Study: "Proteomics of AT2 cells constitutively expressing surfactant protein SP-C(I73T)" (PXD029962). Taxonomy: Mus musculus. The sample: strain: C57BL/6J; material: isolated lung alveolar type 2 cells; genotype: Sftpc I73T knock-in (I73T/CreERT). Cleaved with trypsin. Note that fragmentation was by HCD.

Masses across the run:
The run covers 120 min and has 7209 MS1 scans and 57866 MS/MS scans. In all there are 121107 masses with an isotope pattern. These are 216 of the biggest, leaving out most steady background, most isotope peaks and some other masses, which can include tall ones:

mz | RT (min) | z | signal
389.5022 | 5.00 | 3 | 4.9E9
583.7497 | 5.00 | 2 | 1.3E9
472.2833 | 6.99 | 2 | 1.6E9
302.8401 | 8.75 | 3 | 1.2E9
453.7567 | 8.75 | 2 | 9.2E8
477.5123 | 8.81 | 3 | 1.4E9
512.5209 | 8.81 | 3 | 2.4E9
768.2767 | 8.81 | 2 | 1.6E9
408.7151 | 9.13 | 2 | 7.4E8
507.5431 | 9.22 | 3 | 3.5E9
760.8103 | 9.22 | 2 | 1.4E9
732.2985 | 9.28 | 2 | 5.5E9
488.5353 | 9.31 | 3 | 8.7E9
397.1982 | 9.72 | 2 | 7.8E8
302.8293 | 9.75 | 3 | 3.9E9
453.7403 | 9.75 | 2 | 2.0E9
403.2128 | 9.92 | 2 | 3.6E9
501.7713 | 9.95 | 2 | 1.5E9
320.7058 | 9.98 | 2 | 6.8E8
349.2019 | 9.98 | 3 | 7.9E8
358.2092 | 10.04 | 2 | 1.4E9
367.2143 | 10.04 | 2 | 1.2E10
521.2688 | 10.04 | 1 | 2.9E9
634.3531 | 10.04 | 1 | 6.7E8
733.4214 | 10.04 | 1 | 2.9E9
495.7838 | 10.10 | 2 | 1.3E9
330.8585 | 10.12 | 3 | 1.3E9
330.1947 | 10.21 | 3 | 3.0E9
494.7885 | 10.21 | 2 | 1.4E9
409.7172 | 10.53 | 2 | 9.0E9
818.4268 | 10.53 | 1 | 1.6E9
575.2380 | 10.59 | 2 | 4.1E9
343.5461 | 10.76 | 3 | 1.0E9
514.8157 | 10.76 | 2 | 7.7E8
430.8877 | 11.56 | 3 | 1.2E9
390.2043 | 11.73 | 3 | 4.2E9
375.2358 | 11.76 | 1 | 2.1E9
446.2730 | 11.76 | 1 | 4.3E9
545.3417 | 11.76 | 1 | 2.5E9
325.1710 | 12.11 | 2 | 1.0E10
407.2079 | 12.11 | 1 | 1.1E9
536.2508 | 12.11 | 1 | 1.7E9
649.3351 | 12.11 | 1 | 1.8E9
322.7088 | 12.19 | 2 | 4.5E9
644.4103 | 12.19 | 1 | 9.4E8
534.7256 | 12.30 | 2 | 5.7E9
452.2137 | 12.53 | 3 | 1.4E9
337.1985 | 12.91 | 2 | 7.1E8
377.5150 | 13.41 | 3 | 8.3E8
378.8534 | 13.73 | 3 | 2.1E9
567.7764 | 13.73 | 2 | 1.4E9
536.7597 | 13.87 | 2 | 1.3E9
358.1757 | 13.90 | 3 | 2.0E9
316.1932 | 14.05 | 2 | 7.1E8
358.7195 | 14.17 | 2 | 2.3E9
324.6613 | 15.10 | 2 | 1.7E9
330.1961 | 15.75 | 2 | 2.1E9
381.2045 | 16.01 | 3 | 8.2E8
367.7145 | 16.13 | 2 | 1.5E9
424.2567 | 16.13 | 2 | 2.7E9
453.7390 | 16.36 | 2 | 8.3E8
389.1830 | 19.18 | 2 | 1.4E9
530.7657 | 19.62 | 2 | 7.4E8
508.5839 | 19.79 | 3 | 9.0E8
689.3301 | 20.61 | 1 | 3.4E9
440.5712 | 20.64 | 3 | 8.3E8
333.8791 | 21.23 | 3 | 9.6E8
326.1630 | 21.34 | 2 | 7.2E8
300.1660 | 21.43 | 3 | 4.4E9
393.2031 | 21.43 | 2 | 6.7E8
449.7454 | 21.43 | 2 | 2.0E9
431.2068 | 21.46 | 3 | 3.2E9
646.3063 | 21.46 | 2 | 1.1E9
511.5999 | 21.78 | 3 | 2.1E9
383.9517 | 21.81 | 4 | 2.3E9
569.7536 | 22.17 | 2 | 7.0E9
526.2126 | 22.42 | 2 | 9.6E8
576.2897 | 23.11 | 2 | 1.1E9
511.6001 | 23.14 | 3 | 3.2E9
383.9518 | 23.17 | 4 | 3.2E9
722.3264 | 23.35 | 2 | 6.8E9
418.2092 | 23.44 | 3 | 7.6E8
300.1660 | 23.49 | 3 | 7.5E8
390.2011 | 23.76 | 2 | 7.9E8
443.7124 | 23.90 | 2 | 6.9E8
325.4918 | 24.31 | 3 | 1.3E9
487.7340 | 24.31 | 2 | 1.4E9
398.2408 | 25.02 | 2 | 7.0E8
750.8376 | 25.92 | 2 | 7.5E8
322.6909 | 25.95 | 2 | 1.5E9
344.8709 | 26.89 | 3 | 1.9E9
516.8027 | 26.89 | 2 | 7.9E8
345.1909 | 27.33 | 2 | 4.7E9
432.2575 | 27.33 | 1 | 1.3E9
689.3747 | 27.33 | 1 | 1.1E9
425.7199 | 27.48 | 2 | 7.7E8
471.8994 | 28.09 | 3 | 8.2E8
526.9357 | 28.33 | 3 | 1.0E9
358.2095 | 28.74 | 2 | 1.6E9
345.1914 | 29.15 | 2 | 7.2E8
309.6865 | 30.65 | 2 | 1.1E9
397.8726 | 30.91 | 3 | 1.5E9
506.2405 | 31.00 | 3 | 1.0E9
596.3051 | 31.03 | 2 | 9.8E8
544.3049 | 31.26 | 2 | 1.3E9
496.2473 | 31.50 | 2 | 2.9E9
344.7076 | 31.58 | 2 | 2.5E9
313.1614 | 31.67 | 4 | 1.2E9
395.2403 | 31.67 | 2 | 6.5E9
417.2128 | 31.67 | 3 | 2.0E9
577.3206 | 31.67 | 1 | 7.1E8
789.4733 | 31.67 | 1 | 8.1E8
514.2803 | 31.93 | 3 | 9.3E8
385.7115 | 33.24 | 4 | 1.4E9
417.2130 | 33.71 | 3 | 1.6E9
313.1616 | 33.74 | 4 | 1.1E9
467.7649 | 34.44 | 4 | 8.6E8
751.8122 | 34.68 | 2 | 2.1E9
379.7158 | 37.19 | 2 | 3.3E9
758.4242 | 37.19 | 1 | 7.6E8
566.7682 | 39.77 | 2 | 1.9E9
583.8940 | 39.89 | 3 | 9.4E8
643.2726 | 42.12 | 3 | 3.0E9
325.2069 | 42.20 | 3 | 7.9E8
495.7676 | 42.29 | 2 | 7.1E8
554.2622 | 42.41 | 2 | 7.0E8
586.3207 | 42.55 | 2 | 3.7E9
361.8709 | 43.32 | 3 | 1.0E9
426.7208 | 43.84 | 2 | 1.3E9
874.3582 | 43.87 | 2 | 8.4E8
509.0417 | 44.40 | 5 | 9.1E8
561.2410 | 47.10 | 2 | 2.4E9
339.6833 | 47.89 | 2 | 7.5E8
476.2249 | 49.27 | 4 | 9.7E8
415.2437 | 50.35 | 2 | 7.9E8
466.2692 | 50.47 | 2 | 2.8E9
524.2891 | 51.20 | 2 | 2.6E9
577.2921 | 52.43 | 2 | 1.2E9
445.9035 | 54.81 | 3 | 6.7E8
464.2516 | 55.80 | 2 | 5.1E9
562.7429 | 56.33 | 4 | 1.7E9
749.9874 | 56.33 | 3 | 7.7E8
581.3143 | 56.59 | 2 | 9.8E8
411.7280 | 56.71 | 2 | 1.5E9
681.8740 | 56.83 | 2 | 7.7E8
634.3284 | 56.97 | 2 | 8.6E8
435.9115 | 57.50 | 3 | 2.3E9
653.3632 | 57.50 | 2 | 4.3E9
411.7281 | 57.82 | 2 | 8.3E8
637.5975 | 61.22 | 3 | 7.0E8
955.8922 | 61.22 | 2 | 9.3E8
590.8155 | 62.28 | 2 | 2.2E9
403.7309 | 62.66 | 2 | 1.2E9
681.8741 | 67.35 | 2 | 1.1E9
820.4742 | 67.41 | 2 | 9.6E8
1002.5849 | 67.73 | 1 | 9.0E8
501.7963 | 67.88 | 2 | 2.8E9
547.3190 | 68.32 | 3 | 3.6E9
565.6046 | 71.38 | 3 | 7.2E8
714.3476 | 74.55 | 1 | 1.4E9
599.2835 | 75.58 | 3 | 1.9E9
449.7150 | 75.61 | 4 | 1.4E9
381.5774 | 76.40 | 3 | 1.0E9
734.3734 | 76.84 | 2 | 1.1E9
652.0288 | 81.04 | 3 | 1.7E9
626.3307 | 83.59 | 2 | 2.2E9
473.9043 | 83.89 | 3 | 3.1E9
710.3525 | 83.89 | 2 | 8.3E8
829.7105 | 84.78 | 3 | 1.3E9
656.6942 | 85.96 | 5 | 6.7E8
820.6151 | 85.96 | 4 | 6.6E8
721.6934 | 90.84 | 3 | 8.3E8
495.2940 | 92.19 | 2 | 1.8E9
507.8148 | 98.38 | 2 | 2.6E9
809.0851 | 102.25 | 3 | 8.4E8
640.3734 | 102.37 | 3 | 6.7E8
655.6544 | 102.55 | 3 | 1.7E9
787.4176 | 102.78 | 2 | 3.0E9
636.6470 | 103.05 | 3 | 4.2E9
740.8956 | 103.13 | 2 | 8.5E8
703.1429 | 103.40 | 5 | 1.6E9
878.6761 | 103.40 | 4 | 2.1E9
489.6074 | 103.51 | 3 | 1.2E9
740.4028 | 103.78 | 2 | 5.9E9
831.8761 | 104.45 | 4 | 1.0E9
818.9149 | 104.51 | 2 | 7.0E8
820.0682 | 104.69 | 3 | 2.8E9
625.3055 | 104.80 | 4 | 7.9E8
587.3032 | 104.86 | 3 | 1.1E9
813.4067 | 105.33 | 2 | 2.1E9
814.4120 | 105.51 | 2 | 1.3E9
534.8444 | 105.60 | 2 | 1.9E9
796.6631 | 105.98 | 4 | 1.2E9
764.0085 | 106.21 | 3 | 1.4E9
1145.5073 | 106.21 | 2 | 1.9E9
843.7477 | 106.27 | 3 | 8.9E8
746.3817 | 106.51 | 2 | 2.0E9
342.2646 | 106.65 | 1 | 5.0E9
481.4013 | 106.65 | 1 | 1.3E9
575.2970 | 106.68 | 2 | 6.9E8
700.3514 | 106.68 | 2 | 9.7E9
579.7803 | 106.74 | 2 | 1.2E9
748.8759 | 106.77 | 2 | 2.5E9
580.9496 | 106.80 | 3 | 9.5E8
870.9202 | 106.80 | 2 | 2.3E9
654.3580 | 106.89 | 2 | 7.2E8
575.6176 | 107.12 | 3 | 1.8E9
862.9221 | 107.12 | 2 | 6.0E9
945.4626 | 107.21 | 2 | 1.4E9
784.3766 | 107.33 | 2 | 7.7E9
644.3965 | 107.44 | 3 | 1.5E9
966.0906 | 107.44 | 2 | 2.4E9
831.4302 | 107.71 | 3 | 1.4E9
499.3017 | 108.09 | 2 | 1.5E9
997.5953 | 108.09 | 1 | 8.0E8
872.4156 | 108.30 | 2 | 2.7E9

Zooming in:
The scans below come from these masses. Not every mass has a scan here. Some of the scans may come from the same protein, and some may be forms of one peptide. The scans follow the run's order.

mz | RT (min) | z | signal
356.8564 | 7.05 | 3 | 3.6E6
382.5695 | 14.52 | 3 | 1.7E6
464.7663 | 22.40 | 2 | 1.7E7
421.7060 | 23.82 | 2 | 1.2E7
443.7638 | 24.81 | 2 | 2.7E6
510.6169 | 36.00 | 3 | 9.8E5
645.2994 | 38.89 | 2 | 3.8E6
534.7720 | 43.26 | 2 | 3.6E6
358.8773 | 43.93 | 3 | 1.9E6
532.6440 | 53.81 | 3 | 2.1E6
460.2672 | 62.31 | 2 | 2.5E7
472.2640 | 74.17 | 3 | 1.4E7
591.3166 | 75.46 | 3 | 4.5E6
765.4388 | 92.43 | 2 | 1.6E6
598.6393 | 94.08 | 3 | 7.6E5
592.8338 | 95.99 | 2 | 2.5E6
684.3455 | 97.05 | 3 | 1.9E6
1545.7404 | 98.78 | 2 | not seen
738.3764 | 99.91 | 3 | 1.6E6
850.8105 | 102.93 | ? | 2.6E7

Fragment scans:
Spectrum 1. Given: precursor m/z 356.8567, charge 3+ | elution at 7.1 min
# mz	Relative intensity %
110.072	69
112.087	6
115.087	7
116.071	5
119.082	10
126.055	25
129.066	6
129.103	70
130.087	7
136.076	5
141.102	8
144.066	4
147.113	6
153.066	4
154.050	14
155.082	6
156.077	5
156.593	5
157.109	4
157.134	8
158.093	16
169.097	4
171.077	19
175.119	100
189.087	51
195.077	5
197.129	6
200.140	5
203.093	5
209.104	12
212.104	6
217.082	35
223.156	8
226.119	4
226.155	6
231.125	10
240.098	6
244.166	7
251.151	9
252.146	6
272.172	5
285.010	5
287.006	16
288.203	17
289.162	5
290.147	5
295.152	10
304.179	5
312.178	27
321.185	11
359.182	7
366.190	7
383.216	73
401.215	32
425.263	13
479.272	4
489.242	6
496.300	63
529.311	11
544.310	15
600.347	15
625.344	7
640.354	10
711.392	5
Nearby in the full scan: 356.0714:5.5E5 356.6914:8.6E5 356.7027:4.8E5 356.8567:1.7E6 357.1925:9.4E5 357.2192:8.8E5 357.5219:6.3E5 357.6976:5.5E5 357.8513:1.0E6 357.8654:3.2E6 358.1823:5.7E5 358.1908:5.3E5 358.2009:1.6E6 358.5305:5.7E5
Possible sequences:
* TQQASQHIR (98%)
Annotation:
110.072  imm. H
112.087  imm. R-NH3
157.109  y(1)-H2O
158.093  y(1)-NH3
175.119  y(1)
212.104  b(2)-H2O
288.203  y(2)
425.263  y(3)
640.354  y(5)
711.392  y(6)

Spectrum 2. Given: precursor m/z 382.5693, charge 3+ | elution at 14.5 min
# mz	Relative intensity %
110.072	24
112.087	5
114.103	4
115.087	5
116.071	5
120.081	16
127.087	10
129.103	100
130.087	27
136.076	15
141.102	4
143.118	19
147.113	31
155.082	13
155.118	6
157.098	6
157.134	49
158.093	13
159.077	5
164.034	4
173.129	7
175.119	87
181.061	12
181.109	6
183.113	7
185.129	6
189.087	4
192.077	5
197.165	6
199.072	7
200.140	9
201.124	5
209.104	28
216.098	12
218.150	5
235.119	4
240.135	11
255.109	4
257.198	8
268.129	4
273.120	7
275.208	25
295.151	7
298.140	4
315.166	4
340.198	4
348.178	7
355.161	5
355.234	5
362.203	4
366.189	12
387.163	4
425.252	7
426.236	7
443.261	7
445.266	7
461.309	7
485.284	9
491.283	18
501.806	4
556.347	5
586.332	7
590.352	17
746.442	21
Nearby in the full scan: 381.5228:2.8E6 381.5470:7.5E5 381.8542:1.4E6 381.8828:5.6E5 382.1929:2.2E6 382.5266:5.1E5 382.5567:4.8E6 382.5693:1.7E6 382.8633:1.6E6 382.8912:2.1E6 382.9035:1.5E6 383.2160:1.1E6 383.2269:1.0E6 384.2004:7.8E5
Possible sequences:
* KLNSLVSEKK (99%)
Annotation:
129.103  y(1)-H2O
130.087  y(1)-NH3
147.113  y(1)
257.198  y(2)-H2O
275.208  y(2)
425.252  b(4)-H2O
426.236  b(4)-NH3
443.261  b(4)
491.283  y(4)
556.347  b(5)
590.352  y(5)

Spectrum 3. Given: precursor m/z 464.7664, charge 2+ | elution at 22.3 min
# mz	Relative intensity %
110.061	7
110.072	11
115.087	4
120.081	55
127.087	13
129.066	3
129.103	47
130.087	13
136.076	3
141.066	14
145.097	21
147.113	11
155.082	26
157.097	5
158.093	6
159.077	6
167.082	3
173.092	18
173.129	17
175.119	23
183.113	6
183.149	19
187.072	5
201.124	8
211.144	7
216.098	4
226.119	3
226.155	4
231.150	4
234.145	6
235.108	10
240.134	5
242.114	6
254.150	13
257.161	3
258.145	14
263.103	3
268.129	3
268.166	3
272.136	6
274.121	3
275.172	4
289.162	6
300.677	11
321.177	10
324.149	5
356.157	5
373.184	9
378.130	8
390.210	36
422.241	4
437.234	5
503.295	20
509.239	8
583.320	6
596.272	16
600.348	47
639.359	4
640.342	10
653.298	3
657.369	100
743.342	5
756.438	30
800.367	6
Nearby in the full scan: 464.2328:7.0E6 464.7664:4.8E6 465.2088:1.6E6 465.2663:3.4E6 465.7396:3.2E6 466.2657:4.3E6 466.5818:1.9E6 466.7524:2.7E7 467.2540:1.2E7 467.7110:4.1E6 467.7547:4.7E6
Possible sequences:
* ATVGPITNR (99%)
Annotation:
129.103  int(VG-CO)
145.097  a(2)
155.082  b(2)-H2O
157.097  int(VG)
158.093  y(1)-NH3
173.092  b(2)
173.129  int(TV-CO)
175.119  y(1)
183.113  int(TV-H2O)
183.149  int(PI-CO)
201.124  int(TV)
211.144  int(PI)
216.098  int(TN)
240.134  int(TVG-H2O)
254.150  b(3)-H2O
258.145  int(TVG)
268.166  int(GPI)
272.136  y(2)-NH3
289.162  y(2)
300.677  y(5)++
373.184  y(3)-NH3
390.210  y(3)
503.295  y(4)
583.320  y(5)-NH3
600.348  y(5)
639.359  y(6)-H2O
640.342  y(6)-NH3
657.369  y(6)
756.438  y(7)

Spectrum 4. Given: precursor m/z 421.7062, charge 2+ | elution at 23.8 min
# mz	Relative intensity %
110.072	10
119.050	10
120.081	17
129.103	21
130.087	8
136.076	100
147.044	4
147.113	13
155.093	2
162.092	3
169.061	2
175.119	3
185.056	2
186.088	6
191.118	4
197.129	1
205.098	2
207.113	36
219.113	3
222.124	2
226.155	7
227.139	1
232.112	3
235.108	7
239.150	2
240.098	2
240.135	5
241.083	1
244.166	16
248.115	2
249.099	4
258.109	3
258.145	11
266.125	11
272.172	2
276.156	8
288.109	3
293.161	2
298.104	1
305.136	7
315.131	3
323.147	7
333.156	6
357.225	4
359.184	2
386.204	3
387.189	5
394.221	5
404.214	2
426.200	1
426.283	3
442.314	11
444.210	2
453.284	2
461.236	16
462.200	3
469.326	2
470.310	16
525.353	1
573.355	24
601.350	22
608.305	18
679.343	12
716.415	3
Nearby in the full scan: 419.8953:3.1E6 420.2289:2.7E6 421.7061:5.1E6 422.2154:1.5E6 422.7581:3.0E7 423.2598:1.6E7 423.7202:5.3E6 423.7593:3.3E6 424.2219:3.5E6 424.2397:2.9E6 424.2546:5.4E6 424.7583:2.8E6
Possible sequences:
* YAFGQEK (99%)
Annotation:
120.081  imm. F
129.103  y(1)-H2O
130.087  y(1)-NH3
136.076  imm. Y
147.113  y(1)
186.088  int(GQ)
191.118  int(AF-CO)
205.098  int(FG)
207.113  a(2)
219.113  int(AF)
235.108  b(2)
240.098  int(QE-H2O)
258.109  int(QE)
258.145  y(2)-H2O
276.156  y(2)
315.131  int(GQE)
333.156  int(FGQ)
386.204  y(3)-H2O
387.189  y(3)-NH3
404.214  y(3)
444.210  y(4)-NH3
461.236  y(4)
462.200  int(FGQE)
608.305  y(5)
679.343  y(6)

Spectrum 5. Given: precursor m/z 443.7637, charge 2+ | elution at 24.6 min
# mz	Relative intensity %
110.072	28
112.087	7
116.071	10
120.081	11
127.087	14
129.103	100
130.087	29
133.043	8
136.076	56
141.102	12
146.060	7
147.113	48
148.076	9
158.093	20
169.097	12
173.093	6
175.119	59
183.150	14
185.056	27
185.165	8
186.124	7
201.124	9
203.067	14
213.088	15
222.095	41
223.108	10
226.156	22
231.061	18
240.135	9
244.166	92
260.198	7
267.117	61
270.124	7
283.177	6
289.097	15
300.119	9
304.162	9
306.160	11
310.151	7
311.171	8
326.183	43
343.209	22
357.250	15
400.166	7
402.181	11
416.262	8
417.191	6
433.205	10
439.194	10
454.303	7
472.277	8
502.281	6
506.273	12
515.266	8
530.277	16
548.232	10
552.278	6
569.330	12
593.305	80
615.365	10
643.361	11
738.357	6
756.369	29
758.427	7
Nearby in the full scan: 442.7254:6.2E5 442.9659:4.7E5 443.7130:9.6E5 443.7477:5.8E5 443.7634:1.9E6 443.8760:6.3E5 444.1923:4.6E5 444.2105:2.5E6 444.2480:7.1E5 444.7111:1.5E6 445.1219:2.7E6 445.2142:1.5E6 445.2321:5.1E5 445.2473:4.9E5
Possible sequences:
* QC(cam)KLLPK (85%)
* MLRELPK (10%)
More than one sequence is compatible with the scan.
Annotation for the first candidate:
129.103  y(1)-H2O
130.087  y(1)-NH3
133.043  imm. C(cam)
147.113  y(1)
226.156  y(2)-H2O
244.166  y(2)
289.097  b(2)
357.250  y(3)
400.166  b(3)-NH3
417.191  b(3)
502.281  a(4)
530.277  b(4)
615.365  a(5)
643.361  b(5)
Probably co-isolated: MYSYPAR (2+), giving y(1) 175.119, y(3) 343.209, y(4) 506.273, y(5) 593.305, y(6) 756.369

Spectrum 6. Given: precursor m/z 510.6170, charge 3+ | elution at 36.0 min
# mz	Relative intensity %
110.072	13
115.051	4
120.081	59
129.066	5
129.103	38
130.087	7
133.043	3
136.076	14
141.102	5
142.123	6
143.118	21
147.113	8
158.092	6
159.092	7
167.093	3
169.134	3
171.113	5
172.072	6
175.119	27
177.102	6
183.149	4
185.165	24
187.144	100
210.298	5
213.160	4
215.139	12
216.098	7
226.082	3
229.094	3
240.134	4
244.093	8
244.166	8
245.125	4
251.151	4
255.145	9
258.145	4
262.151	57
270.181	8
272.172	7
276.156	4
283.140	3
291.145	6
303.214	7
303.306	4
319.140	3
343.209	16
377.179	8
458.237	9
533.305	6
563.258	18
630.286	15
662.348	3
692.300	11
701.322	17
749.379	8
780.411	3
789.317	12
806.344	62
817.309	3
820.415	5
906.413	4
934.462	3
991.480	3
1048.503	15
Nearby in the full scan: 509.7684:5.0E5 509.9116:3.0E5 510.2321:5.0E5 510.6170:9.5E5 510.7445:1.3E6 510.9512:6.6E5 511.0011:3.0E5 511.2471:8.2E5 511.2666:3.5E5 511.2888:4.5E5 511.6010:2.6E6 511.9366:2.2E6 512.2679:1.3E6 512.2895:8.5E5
Possible sequences:
* LVGIVGGNASETEKR (99%)
Annotation:
158.092  y(1)-NH3
175.119  y(1)
185.165  a(2)
213.160  b(2)
270.181  b(3)
303.214  y(2)
533.305  y(4)
662.348  y(5)
749.379  y(6)
820.415  y(7)
934.462  y(8)
991.480  y(9)
1048.503  y(10)
Probably co-isolated: TLNEWDSR (2+), giving b(2) 215.139, y(2) 262.151, y(3) 377.179, y(4) 563.258, y(5) 692.300, y(6) 806.344

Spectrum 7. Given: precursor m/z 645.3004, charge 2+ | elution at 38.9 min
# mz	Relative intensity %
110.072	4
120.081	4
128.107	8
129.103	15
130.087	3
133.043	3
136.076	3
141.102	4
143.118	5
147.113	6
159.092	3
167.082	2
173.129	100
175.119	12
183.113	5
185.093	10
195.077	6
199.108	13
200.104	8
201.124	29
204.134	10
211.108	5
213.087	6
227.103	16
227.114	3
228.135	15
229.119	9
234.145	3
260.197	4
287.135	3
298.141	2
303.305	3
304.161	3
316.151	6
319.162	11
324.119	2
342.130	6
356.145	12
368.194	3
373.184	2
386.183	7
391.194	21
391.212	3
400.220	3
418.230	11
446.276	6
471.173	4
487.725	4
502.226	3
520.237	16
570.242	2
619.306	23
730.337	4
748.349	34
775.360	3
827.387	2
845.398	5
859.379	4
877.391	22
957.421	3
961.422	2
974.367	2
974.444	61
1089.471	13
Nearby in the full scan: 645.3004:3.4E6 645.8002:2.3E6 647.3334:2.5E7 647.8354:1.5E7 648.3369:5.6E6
Possible sequences:
* SIDPEEVESRE (99%)
Annotation:
173.129  a(2)
183.113  b(2)-H2O
185.093  int(DP-CO)
199.108  int(PE-CO)
201.124  b(2)
213.087  int(DP)
227.103  int(PE)
229.119  int(ID)
287.135  y(2)-NH3
298.141  b(3)-H2O
304.161  y(2)
316.151  b(3)
324.119  int(DPE-H2O)
342.130  int(DPE)
356.145  int(PEE)
373.184  y(3)-H2O
391.194  y(3)
471.173  int(DPEE)
487.725  y(8)++
502.226  y(4)-H2O
520.237  y(4)
619.306  y(5)
730.337  y(6)-H2O
748.349  y(6)
859.379  y(7)-H2O
877.391  y(7)
957.421  y(8)-NH3
974.444  y(8)
1089.471  y(9)

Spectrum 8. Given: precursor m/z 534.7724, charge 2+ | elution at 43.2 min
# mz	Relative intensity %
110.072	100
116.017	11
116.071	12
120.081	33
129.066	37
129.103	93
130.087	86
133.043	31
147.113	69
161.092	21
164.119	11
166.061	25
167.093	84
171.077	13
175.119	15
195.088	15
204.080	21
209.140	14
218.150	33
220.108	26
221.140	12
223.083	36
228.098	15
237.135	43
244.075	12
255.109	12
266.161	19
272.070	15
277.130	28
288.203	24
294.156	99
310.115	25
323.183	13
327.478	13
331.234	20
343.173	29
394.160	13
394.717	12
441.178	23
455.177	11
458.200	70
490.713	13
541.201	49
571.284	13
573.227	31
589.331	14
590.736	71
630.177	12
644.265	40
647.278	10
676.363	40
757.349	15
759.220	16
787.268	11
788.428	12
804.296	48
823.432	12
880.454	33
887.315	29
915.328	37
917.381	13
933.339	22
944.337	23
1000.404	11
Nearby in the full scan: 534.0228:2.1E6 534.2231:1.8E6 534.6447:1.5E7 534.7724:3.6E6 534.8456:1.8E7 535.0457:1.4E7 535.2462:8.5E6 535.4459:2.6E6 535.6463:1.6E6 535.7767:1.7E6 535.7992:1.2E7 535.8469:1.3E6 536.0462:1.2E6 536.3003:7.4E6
Possible sequences:
* TSGFSTAEIR (90%)
Annotation:
120.081  imm. F
161.092  a(2)
171.077  b(2)-H2O
175.119  y(1)
228.098  b(3)-H2O
288.203  y(2)
589.331  y(5)
676.363  y(6)
823.432  y(7)
880.454  y(8)

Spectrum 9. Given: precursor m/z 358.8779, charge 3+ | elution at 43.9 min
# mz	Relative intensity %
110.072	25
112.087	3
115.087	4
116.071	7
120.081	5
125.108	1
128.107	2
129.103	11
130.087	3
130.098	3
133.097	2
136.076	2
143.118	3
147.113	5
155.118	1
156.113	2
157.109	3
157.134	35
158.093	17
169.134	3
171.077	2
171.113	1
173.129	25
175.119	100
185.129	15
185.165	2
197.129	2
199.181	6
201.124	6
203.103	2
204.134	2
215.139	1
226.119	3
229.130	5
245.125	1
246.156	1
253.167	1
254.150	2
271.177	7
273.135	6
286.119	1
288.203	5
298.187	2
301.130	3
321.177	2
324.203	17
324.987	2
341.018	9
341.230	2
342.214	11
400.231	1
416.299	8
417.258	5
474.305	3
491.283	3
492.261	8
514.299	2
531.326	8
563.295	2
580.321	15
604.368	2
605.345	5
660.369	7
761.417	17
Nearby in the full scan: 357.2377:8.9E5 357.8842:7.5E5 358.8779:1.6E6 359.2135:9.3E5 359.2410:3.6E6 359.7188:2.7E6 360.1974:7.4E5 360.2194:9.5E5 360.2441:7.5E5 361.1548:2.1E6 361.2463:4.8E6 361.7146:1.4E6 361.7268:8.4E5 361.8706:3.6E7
Possible sequences:
* LSLTEDKLR (99%)
Annotation:
112.087  imm. R-NH3
157.109  y(1)-H2O
158.093  y(1)-NH3
173.129  a(2)
175.119  y(1)
197.129  int(LT-H2O)
201.124  b(2)
215.139  int(LT)
271.177  y(2)-NH3
288.203  y(2)
416.299  y(3)
514.299  y(4)-NH3
531.326  y(4)
660.369  y(5)
761.417  y(6)

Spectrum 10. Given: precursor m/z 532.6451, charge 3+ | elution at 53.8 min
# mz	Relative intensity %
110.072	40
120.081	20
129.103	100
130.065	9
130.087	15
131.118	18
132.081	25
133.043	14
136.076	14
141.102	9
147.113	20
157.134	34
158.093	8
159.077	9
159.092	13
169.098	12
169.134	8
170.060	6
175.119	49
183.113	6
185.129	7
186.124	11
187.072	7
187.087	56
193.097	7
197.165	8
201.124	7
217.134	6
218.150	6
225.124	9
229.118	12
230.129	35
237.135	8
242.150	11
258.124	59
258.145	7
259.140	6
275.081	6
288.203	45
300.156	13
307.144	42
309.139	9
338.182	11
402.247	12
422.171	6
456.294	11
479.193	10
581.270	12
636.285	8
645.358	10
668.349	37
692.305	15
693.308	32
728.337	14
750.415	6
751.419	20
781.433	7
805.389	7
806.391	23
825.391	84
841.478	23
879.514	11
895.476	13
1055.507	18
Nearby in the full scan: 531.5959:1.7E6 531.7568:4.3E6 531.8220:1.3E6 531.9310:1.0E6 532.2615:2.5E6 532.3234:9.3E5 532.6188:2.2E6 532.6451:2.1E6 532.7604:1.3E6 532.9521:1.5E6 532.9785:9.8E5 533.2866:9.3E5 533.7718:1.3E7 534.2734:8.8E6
Possible sequences:
* ALGEKAK(cam)PVLEDLR (20%)
* ALGEK(cam)AKPVLEDLR (15%)
The fragments leave the site open.
Annotation for the first candidate:
157.134  a(2)
158.093  y(1)-NH3
175.119  y(1)
185.129  b(2)
242.150  b(3)
258.124  y(4)-NH3++
288.203  y(2)
300.156  int(LGE)
645.358  y(5)
841.478  y(7)

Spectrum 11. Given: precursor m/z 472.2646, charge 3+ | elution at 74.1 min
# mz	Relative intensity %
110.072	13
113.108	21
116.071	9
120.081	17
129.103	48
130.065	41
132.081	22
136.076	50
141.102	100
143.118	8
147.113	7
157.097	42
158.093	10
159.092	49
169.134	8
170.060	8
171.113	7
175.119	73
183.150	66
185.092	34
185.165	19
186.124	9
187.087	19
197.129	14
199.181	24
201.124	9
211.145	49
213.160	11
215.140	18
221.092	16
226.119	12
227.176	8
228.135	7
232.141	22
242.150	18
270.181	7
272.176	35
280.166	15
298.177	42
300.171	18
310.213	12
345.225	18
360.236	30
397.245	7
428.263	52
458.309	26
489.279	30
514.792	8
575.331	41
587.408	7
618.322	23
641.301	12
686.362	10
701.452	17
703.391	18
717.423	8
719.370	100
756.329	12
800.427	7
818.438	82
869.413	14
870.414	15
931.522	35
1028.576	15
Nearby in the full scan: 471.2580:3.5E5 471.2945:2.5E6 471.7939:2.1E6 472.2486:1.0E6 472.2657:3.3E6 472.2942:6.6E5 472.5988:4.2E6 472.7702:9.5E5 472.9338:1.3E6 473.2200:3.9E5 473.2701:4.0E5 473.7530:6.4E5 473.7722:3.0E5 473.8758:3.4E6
Possible sequences:
* IWSPLVTEEGKR (99%)
Annotation:
158.093  y(1)-NH3
159.092  imm. W
175.119  y(1)
272.176  a(2)
280.166  int(SPL-H2O)
298.177  int(SPL)
300.171  b(2)
310.213  int(PLV)
360.236  y(3)
397.245  int(SPLV)
489.279  y(4)
514.792  y(9)++
618.322  y(5)
719.370  y(6)
800.427  y(7)-H2O
818.438  y(7)
931.522  y(8)
1028.576  y(9)

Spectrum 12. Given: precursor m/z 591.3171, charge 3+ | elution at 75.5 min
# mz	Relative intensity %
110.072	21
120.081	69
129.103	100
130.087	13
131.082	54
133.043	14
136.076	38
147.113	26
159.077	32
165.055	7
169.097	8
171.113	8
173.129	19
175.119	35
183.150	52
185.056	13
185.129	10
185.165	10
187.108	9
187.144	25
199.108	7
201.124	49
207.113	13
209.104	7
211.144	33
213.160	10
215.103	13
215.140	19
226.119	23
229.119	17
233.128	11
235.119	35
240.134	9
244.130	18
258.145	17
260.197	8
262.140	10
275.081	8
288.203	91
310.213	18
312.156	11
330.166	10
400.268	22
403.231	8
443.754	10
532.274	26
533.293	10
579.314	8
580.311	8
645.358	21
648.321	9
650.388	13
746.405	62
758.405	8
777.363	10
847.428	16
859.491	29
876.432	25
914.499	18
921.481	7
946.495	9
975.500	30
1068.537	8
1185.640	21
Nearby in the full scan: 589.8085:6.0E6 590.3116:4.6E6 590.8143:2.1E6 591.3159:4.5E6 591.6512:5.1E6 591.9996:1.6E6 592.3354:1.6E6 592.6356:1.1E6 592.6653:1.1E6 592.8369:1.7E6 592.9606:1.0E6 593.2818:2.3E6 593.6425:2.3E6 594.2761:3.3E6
Possible sequences:
* SAVDLTPIVVEDKEEK (99%)
Annotation:
129.103  y(1)-H2O
130.087  y(1)-NH3
131.082  a(2)
147.113  y(1)
159.077  b(2)
240.134  b(3)-H2O
258.145  b(3)
533.293  y(4)
648.321  y(5)
777.363  y(6)
876.432  y(7)
975.500  y(8)
1185.640  y(10)

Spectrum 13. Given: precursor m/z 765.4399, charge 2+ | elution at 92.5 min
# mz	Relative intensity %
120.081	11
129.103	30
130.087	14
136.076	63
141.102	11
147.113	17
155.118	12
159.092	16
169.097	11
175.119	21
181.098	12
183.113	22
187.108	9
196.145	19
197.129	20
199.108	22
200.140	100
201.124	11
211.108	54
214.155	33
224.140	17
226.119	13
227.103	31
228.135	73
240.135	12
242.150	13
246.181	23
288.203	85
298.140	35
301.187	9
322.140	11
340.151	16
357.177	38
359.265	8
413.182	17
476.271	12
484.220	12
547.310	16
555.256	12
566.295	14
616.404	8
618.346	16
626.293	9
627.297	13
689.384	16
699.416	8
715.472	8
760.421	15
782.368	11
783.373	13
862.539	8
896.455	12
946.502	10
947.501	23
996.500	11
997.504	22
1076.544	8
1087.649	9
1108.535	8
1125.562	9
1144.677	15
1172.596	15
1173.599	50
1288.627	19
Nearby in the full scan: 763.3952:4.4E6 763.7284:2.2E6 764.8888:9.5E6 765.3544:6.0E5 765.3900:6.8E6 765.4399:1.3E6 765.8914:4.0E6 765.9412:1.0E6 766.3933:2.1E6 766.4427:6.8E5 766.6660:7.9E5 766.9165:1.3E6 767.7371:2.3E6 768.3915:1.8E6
Possible sequences:
* VSAQGPQFVTGVIVK (90%)
Annotation:
120.081  imm. F
129.103  y(1)-H2O
130.087  y(1)-NH3
147.113  y(1)
169.097  b(2)-H2O
187.108  b(2)
240.135  b(3)-H2O
246.181  y(2)
359.265  y(3)
616.404  y(6)
715.472  y(7)
862.539  y(8)
896.455  b(9)-H2O
997.504  b(10)-H2O
1087.649  y(10)
1144.677  y(11)

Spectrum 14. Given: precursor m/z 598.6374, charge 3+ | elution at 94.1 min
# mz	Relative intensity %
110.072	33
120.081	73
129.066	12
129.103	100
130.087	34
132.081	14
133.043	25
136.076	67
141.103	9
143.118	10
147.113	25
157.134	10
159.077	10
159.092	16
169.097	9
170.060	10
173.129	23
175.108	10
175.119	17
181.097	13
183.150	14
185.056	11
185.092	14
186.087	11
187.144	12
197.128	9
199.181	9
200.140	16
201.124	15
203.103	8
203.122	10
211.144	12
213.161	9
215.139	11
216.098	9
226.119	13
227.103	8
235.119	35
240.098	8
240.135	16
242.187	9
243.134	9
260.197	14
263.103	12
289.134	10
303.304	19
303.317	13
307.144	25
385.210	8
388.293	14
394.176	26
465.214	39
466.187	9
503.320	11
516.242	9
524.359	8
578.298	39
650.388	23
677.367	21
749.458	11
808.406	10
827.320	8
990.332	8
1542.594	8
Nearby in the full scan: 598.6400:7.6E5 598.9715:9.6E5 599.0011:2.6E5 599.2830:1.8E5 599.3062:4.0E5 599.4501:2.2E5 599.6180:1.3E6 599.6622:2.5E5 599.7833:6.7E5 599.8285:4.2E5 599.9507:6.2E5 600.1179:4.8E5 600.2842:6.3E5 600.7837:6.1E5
Possible sequences:
* TTGQQLASQAMVLASC(cam)K (99%)
Annotation:
129.103  y(1)-H2O
130.087  y(1)-NH3
133.043  imm. C(cam)
147.113  y(1)
175.108  a(2)
185.092  b(2)-H2O
203.103  b(2)
289.134  y(2)-H2O
307.144  y(2)
394.176  y(3)
465.214  y(4)
516.242  b(5)
578.298  y(5)
677.367  y(6)
808.406  y(7)

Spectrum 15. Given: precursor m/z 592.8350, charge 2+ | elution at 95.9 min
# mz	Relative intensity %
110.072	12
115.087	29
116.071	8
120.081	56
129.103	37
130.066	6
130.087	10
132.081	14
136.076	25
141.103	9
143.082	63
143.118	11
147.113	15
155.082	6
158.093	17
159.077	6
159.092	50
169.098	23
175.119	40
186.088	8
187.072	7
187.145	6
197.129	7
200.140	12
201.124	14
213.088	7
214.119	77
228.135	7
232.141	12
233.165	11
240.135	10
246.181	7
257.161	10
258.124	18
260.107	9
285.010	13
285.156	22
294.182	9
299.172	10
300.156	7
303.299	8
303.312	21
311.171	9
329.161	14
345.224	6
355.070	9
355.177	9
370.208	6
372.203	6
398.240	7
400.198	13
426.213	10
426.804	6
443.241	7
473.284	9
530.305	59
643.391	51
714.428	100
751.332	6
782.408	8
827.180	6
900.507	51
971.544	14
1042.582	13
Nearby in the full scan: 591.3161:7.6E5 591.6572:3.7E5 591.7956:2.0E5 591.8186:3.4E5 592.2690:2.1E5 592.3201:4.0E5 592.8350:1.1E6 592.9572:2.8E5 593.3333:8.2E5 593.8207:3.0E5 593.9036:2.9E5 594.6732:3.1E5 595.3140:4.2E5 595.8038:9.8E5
Possible sequences:
* AAAAWALGQLGR (99%)
Annotation:
115.087  a(2)
143.082  b(2)
158.093  y(1)-NH3
159.092  imm. W
175.119  y(1)
186.088  int(GQ)
214.119  b(3)
232.141  y(2)
257.161  a(4)
258.124  int(AW)
285.156  b(4)
299.172  int(LGQ)
329.161  int(AAW)
345.224  y(3)
370.208  int(ALGQ)
400.198  int(AAAW)
473.284  y(4)
530.305  y(5)
643.391  y(6)
714.428  y(7)
900.507  y(8)
971.544  y(9)
1042.582  y(10)

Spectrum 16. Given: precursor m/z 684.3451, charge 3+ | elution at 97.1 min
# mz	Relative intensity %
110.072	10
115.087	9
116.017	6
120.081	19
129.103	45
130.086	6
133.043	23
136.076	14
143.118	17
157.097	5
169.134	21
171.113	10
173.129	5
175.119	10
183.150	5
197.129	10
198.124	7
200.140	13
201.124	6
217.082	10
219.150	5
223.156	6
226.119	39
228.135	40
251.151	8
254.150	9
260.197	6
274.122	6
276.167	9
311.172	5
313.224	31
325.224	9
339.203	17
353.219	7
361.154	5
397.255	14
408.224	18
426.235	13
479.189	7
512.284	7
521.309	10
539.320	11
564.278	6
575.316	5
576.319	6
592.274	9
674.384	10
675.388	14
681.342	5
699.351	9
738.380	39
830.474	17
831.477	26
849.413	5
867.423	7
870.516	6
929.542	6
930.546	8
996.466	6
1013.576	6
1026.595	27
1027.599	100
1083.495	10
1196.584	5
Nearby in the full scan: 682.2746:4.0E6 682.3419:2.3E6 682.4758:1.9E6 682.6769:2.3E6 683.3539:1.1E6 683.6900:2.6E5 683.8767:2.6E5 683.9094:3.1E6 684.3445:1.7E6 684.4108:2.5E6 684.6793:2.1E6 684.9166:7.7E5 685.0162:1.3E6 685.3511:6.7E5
Possible sequences:
* GVPQLSIC(cam)LSEEPEDHIK (99%)
Annotation:
110.072  imm. H
129.103  a(2)
130.086  y(1)-NH3
133.043  imm. C(cam)
157.097  b(2)
254.150  b(3)
260.197  y(2)
397.255  y(3)
512.284  y(4)
738.380  y(6)
849.413  y(7)-H2O
867.423  y(7)
996.466  y(8)
1083.495  y(9)
1196.584  y(10)
Probably co-isolated: LGGIPVGVVAVETR (2+), giving b(2) 171.113, y(1) 175.119, b(3) 228.135, y(2) 276.167, y(5) 575.316, y(6) 674.384, y(8) 830.474, y(9) 929.542, y(10) 1026.595

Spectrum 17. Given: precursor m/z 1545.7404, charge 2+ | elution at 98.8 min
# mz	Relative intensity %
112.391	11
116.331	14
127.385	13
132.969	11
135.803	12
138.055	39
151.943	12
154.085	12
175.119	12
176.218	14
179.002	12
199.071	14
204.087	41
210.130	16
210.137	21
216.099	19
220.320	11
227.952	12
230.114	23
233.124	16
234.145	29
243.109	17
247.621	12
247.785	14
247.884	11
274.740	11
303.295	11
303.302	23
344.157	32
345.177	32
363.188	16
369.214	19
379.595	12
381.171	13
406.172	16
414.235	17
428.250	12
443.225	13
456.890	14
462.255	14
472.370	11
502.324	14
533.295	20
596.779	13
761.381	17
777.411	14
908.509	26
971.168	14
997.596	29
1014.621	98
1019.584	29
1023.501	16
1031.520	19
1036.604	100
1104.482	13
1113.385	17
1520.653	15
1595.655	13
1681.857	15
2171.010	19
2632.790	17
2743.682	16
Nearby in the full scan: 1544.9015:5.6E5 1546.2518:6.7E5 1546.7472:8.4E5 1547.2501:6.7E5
Possible sequences:
* VITNQYNSPTGLYSSENISNFNNAVESK (90%)
Annotation:
234.145  y(2)
345.177  y(3)-H2O
363.188  y(3)
428.250  b(4)
462.255  y(4)
533.295  y(5)
761.381  y(7)
2171.010  y(20)

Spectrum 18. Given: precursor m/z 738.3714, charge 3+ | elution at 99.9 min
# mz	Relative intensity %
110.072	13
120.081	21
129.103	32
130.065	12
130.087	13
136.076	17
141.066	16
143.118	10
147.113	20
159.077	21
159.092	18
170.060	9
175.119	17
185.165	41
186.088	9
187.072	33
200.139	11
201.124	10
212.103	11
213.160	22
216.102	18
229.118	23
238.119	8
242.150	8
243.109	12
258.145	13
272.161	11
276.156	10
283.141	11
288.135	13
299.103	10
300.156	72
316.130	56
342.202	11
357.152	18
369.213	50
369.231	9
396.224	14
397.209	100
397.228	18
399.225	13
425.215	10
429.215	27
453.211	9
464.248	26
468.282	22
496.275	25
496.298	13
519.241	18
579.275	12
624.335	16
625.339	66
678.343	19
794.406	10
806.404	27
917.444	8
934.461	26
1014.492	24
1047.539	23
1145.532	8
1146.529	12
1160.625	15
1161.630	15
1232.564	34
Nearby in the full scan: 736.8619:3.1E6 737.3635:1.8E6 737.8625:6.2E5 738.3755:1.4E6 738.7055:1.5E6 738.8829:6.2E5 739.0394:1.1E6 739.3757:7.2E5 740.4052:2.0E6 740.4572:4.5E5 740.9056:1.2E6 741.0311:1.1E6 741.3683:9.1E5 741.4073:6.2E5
Possible sequences:
* GEIVIGGQNISMGYFKNEEK (99%)
Annotation:
120.081  imm. F
129.103  y(1)-H2O
130.087  y(1)-NH3
136.076  imm. Y
147.113  y(1)
159.077  a(2)
187.072  b(2)
243.109  int(GGQ)
258.145  y(2)-H2O
272.161  a(3)
276.156  y(2)
300.156  b(3)
342.202  int(EIV)
357.152  int(GGQN)
399.225  b(4)
519.241  y(4)
794.406  y(6)
1014.492  y(8)
1145.532  y(9)
1146.529  y(9) 13C
1232.564  y(10)

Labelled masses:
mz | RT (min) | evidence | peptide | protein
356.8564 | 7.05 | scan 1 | TQQASQHIR | Larp7
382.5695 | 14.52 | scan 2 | KLNSLVSEKK | Ift81
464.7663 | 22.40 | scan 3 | ATVGPITNR | Cxcl15
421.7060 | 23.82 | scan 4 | YAFGQEK | Ndufa2
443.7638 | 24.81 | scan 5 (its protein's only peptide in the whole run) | QC(cam)KLLPK | Pcnx2 (rests on one peptide)
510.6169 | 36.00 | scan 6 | LVGIVGGNASETEKR | Akap9
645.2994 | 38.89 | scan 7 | SIDPEEVESRE | MLV-related proviral Env polyprotein (P10404) (or a close relative)
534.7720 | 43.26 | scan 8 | TSGFSTAEIR | Ift81
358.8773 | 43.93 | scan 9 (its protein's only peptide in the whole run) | LSLTEDKLR | Poc1b (rests on one peptide)
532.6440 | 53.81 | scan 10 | ALGEKAK(cam)PVLEDLR (only a guess) | APOA1 of Bos taurus, a contaminant, if the peptide is right
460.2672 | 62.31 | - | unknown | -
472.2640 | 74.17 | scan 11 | IWSPLVTEEGKR | Pdlim1
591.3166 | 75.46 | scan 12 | SAVDLTPIVVEDKEEK | Chd4
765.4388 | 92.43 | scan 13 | VSAQGPQFVTGVIVK | Larp7
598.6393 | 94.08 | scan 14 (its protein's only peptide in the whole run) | TTGQQLASQAMVLASC(cam)K | Ccdc78 (rests on one peptide)
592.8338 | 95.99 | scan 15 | AAAAWALGQLGR | Spag6
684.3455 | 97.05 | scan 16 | GVPQLSIC(cam)LSEEPEDHIK | Spag6
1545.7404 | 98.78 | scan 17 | VITNQYNSPTGLYSSENISNFNNAVESK | Pdlim1
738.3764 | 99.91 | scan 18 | GEIVIGGQNISMGYFKNEEK | Acsl4
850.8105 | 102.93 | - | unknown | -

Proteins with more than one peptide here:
- Scans 1 and 13: 2 peptides of La-related protein 7 (Larp7, Q05CL8). These scans cover residues 432-446 and 557-565 of its 570 residues.
- Scans 2 and 8: 2 peptides of Intraflagellar transport protein 81 homolog (Ift81, O35594). These scans cover residues 163-172 and 492-501 of its 676 residues.
- Scans 11 and 17: 2 peptides of PDZ and LIM domain protein 1 (Pdlim1, O70400). These scans cover residues 88-99 and 137-164 of its 327 residues.
- Scans 15 and 16: 2 peptides of Sperm-associated antigen 6 (Spag6, Q9JLI7). These scans cover residues 336-365 of its 507 residues.